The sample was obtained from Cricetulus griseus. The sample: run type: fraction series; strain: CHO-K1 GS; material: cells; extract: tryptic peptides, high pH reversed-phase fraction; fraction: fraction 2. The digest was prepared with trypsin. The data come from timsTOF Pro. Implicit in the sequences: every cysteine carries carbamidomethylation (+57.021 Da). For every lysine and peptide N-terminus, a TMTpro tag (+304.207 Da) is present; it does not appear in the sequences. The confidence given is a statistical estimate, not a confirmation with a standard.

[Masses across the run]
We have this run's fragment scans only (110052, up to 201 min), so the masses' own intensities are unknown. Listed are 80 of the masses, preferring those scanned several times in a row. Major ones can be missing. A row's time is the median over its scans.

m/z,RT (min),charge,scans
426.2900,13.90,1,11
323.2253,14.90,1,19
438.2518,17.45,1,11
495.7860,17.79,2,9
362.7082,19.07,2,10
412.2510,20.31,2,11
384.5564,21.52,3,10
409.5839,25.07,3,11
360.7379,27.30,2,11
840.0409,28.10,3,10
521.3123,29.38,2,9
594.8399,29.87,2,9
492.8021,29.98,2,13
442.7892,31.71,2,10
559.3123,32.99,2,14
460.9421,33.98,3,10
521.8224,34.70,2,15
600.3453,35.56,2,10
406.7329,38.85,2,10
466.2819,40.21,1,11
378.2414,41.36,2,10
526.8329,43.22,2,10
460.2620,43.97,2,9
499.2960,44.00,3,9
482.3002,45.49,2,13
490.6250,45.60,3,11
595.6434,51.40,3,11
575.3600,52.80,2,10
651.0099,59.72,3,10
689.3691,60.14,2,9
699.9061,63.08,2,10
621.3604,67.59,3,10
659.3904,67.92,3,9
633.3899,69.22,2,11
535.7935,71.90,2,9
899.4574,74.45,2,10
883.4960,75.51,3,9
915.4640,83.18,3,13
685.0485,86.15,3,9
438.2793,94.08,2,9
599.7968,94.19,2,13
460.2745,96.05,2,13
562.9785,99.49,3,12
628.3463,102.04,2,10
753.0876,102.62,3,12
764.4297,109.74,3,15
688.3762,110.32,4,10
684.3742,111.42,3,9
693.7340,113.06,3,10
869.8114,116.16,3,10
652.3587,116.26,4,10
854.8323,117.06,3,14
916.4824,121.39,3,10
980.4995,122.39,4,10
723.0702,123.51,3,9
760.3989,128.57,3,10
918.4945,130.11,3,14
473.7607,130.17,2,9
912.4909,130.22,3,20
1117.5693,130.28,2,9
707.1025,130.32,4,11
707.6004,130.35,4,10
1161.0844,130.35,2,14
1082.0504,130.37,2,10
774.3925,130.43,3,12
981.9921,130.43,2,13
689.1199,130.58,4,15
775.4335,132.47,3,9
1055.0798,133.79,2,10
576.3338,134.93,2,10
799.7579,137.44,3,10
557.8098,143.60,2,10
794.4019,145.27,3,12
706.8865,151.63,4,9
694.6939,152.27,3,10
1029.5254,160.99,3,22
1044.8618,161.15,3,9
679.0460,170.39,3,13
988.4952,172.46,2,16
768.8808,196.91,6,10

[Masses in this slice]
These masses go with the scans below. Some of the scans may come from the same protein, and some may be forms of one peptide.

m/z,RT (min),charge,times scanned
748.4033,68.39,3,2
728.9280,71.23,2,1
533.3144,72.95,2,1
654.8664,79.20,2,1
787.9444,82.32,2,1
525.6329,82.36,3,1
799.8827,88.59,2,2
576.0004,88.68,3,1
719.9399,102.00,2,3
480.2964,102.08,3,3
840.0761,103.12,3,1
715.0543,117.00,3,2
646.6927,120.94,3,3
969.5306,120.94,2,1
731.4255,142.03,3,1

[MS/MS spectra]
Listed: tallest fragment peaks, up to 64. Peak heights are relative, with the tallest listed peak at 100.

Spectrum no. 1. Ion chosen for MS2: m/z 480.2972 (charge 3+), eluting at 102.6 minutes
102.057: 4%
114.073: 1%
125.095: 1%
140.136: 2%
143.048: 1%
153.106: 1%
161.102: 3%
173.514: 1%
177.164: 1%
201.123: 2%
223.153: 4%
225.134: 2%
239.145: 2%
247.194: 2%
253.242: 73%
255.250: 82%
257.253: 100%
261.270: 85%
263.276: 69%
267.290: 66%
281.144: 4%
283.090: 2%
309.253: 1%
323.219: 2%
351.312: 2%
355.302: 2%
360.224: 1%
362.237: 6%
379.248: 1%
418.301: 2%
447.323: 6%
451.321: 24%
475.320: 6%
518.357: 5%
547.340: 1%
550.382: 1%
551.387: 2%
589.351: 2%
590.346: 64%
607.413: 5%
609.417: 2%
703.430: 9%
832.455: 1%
Fragment matches:
b(3)	590.346
y(1)	451.321
b(4)	703.430
b(2)	475.320
b(1)	362.237
a(2)	447.323
y(3)	607.413
y(2)	550.382
Leading candidate: GLDIEGVK - 99%
From: Probable ATP-dependent RNA helicase DDX27 (Ddx27, A0A8C2M796)

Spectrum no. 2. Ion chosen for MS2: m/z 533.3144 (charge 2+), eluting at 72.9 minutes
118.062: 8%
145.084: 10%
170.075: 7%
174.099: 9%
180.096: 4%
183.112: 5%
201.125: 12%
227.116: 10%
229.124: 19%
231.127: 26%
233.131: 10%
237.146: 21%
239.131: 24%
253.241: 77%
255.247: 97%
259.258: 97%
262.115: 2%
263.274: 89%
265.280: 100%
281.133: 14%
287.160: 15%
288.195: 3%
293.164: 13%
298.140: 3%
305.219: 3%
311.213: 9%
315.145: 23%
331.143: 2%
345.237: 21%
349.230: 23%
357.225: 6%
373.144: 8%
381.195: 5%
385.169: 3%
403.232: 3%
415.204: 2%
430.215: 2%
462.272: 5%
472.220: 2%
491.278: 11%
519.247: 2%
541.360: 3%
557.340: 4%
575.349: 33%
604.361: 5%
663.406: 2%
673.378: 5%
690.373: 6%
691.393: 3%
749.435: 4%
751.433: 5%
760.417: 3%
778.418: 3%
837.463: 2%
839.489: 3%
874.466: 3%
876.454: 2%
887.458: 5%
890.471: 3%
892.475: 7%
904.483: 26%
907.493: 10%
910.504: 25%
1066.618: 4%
Fragment matches:
y(5)	575.349
b(2)	491.278
y(3)-18	357.225
y(6)	690.373
b(3)	604.361
b(4)-18	673.378
y(5)-18	557.340
b(5)-18	760.417
b(5)	778.418
b(4)	691.393
Leading candidate: ADLSSLR - 85%
From: Proteasome activator complex subunit 2 (Psme2, G3HDE3)

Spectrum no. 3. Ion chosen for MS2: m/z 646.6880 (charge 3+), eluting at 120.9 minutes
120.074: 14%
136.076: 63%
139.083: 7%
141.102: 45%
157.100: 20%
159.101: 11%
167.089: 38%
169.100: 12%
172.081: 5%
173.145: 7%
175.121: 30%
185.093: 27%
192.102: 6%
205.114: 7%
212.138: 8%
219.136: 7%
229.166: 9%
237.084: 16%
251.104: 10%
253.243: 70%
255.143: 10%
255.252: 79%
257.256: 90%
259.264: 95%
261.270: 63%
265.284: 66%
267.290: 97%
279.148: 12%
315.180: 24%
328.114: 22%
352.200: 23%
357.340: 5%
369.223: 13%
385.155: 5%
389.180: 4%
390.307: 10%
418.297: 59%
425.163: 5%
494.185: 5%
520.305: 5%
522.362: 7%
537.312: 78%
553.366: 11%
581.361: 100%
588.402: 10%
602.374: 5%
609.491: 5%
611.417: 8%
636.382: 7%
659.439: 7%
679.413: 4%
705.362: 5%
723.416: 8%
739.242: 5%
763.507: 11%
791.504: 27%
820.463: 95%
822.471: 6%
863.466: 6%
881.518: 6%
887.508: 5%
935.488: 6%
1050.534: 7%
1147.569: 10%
Fragment matches:
b(2)	581.361
y(8)	820.463
y(5)	537.312
imm. Y	136.076
b(1)	418.297
y(1)	175.121
b(4)	791.504
y(3)-17	352.200
int(PDD)	328.114
y(3)	369.223
a(2)	553.366
a(4)	763.507
y(11)	1147.569
y(2)-17	255.143
a(1)	390.307
y(7)	723.416
y(10)	1050.534
y(6)	636.382
y(9)	935.488
int(PDDP)	425.163
Leading candidate: IYPLPDDPSVPAPPR - 90%
From: Myoferlin (Myof, A0A9J7JD84)

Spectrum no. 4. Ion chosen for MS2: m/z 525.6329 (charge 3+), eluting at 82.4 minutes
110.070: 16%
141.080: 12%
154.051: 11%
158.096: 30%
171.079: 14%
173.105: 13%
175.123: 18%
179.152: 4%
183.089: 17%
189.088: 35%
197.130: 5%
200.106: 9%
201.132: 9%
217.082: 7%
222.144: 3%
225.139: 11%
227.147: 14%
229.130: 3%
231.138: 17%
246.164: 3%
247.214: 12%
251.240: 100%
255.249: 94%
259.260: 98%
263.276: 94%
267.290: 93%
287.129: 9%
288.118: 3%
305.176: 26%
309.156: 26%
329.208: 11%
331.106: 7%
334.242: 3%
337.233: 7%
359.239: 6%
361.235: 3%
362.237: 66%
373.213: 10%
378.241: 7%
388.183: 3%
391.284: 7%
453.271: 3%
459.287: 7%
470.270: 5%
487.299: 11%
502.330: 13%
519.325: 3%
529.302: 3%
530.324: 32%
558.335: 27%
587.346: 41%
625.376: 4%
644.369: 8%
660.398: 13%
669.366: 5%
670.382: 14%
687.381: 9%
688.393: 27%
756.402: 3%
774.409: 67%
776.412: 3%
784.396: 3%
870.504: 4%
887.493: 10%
Fragment matches:
y(7)	774.409
b(1)	362.237
b(4)	587.346
b(3)	530.324
b(5)	688.393
y(5)	558.335
b(5)-18	670.382
a(3)	502.330
a(5)	660.398
y(4)	487.299
y(8)	887.493
y(6)	687.381
b(2)	459.287
y(3)	359.239
y(6)-18	669.366
y(4)-17	470.270
b(7)-18	870.504
a(1)	334.242
y(7)-18	756.402
y(2)-17	229.130
int(SEA)	288.118
Leading candidate: GPAGTLSEAQLAR - 99%
From: Myoferlin (Myof, A0A9J7JD84)

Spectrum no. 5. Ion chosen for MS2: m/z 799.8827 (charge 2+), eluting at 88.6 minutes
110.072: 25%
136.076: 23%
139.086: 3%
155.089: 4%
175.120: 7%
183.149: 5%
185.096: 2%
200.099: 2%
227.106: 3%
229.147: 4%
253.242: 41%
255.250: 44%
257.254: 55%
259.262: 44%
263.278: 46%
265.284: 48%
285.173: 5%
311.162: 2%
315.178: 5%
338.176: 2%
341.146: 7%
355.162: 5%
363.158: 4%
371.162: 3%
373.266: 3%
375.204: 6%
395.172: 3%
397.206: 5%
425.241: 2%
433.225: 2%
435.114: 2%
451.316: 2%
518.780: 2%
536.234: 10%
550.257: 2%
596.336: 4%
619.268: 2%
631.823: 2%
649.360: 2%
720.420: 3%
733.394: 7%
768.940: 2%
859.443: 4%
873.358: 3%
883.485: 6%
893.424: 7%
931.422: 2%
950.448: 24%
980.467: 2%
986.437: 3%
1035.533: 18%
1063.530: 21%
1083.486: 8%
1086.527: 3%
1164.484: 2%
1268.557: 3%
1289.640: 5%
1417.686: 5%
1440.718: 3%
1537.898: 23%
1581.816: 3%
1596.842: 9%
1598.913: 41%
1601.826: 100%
Fragment matches:
imm. H	110.072
b(6)	950.448
imm. Y	136.076
b(7)	1063.530
a(7)	1035.533
y(4)	536.234
b(5)	893.424
b(4)	733.394
b(10)	1417.686
b(3)	596.336
Leading candidate: FGSHCGIPEQY - 80%
From: Myoferlin (Myof, A0A9J7JD84), if the peptide is right

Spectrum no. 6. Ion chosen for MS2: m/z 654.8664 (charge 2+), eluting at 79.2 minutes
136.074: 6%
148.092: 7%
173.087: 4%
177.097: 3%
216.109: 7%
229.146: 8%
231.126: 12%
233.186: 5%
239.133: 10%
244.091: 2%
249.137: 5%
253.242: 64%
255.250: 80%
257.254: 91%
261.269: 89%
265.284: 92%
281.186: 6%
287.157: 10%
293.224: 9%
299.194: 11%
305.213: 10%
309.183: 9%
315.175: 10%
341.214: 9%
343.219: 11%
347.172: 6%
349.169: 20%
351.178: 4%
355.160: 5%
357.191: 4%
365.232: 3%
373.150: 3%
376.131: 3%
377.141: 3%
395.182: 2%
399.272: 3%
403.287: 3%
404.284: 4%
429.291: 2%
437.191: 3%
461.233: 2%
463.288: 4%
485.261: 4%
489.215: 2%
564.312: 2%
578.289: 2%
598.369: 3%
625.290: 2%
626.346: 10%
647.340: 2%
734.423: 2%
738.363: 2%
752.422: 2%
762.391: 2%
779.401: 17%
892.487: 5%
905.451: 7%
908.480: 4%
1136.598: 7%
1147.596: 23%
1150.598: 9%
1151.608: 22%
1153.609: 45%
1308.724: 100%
Fragment matches:
p	1308.724
b(4)	779.401
cleaved tag	305.213
y(7)	905.451
b(5)	892.487
b(1)	404.284
b(2)	564.312
Leading candidate: VCTNIIER - 90%
From: Myoferlin (Myof, A0A9J7JD84)

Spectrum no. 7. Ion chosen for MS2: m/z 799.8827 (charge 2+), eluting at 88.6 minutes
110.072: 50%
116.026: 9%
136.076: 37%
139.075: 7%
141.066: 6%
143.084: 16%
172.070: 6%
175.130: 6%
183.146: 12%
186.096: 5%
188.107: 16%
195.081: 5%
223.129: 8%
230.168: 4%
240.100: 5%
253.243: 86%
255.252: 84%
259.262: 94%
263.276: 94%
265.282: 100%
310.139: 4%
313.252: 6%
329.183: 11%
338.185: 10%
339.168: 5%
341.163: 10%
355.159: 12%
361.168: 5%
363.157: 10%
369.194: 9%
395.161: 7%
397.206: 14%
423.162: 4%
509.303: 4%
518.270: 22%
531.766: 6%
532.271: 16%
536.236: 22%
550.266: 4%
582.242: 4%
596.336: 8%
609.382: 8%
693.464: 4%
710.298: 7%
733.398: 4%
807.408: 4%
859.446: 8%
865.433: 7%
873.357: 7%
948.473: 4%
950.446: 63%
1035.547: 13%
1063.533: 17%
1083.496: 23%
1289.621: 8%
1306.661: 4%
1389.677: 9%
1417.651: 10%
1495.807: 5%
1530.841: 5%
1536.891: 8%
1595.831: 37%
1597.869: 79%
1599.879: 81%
Fragment matches:
b(6)	950.446
imm. H	110.072
imm. Y	136.076
y(4)	536.236
b(7)	1063.533
b(7)^2	532.271
b(3)	596.336
b(9)	1289.621
y(2)	310.139
b(4)	733.398
b(2)	509.303
Leading candidate: FGSHCGIPEQY - 45%
From: Myoferlin (Myof, A0A9J7JD84), if the peptide is right

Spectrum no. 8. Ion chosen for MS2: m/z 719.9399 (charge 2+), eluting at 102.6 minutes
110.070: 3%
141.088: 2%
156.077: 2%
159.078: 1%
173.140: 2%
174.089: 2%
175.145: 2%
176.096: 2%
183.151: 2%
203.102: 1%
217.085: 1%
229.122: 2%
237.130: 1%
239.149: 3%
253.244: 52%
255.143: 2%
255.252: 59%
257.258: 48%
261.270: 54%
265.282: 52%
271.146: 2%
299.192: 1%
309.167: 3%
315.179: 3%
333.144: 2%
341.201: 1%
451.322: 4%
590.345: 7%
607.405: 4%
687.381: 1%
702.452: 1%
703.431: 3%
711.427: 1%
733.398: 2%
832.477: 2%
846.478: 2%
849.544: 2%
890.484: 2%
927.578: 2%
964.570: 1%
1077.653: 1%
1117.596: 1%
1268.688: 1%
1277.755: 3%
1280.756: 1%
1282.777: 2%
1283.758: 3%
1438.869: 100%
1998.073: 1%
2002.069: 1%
The same neutral mass as scan 1, in a different charge state and at about the same time. Recurring here: scan 1's b(3), b(4), y(1) and y(3).
Fragment matches:
b(3)	590.345
y(3)	607.405
y(1)	451.322
b(4)	703.431
y(5)	849.544
b(5)	832.477
p-17^2	711.427
y(6)	964.570
y(7)	1077.653
Leading candidate: GLDIEGVK - 90%
From: Probable ATP-dependent RNA helicase DDX27 (Ddx27, A0A8C2M796)

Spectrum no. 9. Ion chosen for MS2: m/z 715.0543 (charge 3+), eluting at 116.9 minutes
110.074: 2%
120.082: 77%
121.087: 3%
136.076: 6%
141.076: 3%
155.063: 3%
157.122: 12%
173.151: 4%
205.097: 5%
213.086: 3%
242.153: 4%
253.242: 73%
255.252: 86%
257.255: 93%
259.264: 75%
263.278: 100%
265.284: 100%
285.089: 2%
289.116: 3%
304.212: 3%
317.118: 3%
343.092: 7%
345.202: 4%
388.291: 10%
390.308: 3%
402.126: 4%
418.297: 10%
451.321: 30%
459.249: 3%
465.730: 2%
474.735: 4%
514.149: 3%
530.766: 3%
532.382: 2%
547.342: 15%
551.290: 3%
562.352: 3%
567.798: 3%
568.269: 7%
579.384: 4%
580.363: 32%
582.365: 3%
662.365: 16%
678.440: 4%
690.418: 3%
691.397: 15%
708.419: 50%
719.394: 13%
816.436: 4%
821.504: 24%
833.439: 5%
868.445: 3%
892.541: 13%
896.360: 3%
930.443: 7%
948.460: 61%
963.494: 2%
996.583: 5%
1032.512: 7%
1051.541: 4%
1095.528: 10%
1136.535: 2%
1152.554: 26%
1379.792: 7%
Fragment matches:
imm. F	120.082
b(6)	948.460
y(3)	708.419
y(2)	580.363
y(1)	451.321
b(8)	1152.554
y(4)	821.504
b(3)	662.365
y(3)-17	691.397
b(2)	547.342
b(4)	719.394
y(5)	892.541
b(7)	1095.528
b(1)	418.297
b(6)-18	930.443
b(5)	833.439
int(DGND)	402.126
y(2)-18	562.352
imm. F isotope	121.087
y(3)-18	690.418
a(1)	390.308
Leading candidate: IEDGNDFGVAIQEK - 99%
From: Proteasome activator complex subunit 2 (Psme2, G3HDE3)

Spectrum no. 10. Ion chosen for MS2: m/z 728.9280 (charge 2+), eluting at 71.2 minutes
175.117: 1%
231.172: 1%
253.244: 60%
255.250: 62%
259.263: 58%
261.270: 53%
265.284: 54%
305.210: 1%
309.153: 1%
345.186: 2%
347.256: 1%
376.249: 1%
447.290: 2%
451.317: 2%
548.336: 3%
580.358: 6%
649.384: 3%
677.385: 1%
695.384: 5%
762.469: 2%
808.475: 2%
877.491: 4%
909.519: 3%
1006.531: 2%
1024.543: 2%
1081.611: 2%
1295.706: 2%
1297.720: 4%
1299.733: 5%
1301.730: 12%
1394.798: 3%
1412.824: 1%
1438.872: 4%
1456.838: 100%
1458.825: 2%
Fragment matches:
p	1456.838
y(2)	580.358
y(3)	695.384
b(6)	877.491
b(3)	548.336
y(5)	909.519
b(4)	649.384
b(5)	762.469
y(1)	451.317
y(7)	1081.611
y(4)	808.475
b(7)	1006.531
b(2)	447.290
b(1)	376.249
y(3)-18	677.385
Leading candidate: AATTLDEK - 90%
From: Probable ATP-dependent RNA helicase DDX27 (Ddx27, A0A8C2M796)

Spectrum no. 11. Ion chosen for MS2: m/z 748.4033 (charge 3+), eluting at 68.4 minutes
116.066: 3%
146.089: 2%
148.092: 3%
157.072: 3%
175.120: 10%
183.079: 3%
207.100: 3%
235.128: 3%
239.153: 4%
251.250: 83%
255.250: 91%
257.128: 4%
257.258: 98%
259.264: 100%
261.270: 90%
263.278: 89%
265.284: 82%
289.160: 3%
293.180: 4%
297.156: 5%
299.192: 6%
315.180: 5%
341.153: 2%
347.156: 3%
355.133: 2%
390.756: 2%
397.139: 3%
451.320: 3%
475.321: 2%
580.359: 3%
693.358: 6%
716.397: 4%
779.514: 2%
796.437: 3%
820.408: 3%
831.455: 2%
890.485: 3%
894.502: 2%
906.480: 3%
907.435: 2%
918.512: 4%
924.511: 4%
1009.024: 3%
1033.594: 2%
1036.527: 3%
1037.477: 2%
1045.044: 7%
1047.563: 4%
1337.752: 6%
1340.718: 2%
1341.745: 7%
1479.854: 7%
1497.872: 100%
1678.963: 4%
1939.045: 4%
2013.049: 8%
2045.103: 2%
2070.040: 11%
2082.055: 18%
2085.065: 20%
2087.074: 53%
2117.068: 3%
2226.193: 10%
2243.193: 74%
Fragment matches:
p	2243.193
y(1)	175.120
b(3)	693.358
b(6)	1037.477
y(12)-17^2	831.455
y(4)	779.514
Leading candidate: EMQQSEAQIDTAKR - 90%
From: Probable ATP-dependent RNA helicase DDX27 (Ddx27, A0A8C2M796)

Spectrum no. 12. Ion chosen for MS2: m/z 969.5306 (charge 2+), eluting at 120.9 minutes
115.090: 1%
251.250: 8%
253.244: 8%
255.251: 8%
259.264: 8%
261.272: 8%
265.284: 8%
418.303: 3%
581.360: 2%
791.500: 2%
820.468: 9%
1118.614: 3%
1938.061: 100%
Same neutral mass as scan 3, at another charge and at about the same time. Recurring here: that scan's b(1), b(2), b(4) and y(8).
Fragment matches:
p	1938.061
y(8)	820.468
b(7)	1118.614
b(1)	418.303
b(2)	581.360
b(4)	791.500
Leading candidate: IYPLPDDPSVPAPPR - 90%
From: Myoferlin (Myof, A0A9J7JD84)

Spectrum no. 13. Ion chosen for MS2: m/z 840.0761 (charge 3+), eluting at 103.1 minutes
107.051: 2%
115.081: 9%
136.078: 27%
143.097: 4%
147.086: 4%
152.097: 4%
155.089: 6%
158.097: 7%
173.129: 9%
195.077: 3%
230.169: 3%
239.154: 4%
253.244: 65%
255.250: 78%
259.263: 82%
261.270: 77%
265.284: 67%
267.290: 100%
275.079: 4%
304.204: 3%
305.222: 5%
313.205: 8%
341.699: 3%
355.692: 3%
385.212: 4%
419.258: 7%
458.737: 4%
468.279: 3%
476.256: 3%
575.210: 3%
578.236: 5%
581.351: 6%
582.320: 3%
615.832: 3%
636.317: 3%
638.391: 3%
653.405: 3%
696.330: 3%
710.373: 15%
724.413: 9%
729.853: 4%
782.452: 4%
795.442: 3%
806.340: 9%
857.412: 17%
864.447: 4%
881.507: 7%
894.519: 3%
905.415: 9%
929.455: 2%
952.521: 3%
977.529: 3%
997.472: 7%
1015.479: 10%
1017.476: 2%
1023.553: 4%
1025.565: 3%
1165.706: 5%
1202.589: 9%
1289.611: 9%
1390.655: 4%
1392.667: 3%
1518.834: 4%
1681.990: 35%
Fragment matches:
imm. Y	136.078
b(4)	857.412
b(3)	710.373
b(6)	1015.479
y(7)	806.340
y(11)	1202.589
y(8)	905.415
y(12)	1289.611
b(1)	419.258
b(6)-18	997.472
y(5)	578.236
b(5)-64	864.447
y(13)	1390.655
y(12)-18^2	636.317
b(2)	582.320
Leading candidate: NYQM(ox)ASITSPSLVVECGGER - 99%
From: Myoferlin (Myof, A0A9J7JD84)

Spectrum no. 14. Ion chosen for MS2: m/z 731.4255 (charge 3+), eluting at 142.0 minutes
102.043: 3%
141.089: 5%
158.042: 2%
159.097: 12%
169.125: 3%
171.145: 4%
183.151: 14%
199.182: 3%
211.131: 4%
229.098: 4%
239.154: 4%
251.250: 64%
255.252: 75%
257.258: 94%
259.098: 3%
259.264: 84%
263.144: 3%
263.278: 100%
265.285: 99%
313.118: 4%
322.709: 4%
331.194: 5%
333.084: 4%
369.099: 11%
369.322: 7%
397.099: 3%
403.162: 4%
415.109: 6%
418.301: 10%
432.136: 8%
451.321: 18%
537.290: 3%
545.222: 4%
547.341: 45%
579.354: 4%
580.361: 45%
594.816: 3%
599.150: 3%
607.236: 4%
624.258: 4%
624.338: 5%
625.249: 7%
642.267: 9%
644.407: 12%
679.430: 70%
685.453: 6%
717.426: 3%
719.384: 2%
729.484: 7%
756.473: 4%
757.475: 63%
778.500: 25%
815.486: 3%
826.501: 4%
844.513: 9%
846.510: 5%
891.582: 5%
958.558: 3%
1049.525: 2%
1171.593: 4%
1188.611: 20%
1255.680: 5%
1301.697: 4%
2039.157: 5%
Fragment matches:
y(3)	679.430
b(4)	757.475
y(2)	580.361
b(2)	547.341
y(4)	778.500
b(8)	1188.611
y(1)	451.321
b(1)	418.301
b(5)	844.513
int(SNDD)	432.136
a(4)	729.484
y(5)	891.582
b(9)	1301.697
b(8)-17	1171.593
b(5)-18	826.501
b(6)	958.558
Leading candidate: LEPISNDDLLVVEK - 99%
From: Myoferlin (Myof, A0A9J7JD84)

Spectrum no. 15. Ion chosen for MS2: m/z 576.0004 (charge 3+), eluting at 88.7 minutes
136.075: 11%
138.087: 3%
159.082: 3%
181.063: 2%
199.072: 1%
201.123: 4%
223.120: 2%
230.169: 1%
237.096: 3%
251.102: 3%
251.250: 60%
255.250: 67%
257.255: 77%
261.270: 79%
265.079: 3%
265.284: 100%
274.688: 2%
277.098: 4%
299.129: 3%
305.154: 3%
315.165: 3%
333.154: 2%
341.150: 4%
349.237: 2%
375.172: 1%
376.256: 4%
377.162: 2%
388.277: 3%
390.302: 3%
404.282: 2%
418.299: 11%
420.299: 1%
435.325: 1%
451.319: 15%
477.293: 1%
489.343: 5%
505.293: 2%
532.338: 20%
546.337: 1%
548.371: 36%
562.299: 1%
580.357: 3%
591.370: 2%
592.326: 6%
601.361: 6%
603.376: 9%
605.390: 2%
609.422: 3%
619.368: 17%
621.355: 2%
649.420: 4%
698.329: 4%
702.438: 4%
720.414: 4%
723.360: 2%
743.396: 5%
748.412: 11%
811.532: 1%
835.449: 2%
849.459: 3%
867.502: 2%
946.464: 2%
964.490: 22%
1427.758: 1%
Fragment matches:
y(2)	548.371
b(6)	964.490
b(2)	532.338
b(3)	619.368
y(1)	451.319
b(4)	748.412
b(1)	418.299
b(3)-18	601.361
y(3)	649.420
a(4)	720.414
a(1)	390.302
b(5)	849.459
a(3)	591.370
b(6)-18	946.464
y(2)^2	274.688
Leading candidate: LNSETDITPK - 99%
From: Myoferlin (Myof, A0A9J7JD84)

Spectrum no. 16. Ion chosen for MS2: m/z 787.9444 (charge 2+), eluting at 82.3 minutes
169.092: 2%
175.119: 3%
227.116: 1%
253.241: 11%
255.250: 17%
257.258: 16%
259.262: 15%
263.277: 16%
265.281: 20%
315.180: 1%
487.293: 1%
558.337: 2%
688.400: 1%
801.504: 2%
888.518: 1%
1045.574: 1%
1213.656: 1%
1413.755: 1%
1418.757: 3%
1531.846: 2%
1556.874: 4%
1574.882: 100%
The same neutral mass as scan 4, at another charge and at about the same time. The peaks in common include that scan's b(5), y(4) and y(5).
Fragment matches:
p	1574.882
y(1)	175.119
y(5)	558.337
b(5)	688.400
b(7)	888.518
y(12)	1213.656
y(4)	487.293
y(10)	1045.574
Leading candidate: GPAGTLSEAQLAR - 90%
From: Myoferlin (Myof, A0A9J7JD84)

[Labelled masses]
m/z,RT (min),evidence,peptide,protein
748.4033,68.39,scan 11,EMQQSEAQIDTAKR,Ddx27
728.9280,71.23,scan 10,AATTLDEK,Ddx27
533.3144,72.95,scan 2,ADLSSLR,Psme2
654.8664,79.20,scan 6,VCTNIIER,Myof
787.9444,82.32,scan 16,GPAGTLSEAQLAR,Myof
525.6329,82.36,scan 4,GPAGTLSEAQLAR,Myof
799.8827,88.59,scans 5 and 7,FGSHCGIPEQY (uncertain),"Myof, if the peptide is right"
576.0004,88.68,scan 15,LNSETDITPK,Myof
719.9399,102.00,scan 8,GLDIEGVK,Ddx27
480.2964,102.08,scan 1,GLDIEGVK,Ddx27
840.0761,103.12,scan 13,NYQM(ox)ASITSPSLVVECGGER,Myof
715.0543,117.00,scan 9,IEDGNDFGVAIQEK,Psme2
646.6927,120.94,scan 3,IYPLPDDPSVPAPPR,Myof
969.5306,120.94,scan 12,IYPLPDDPSVPAPPR,Myof
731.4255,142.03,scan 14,LEPISNDDLLVVEK,Myof

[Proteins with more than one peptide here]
- Scans 1, 8, 10 and 11: 3 peptides of Probable ATP-dependent RNA helicase DDX27 (Ddx27, A0A8C2M796). These scans cover residues 106-113, 519-526 and 615-628 of its 788 residues.
- Scans 2 and 9: 2 peptides of Proteasome activator complex subunit 2 (Psme2, G3HDE3). These scans cover residues 55-61 and 132-145 of its 239 residues.
- Scans 3, 4, 6, 12, 13, 14, 15 and 16: 6 peptides of Myoferlin (Myof, A0A9J7JD84). These scans cover residues 168-180, 408-415, 554-567, 1238-1247, 1318-1337 and 1545-1559 of its 2080 residues. Scans 5 and 7 may belong here too.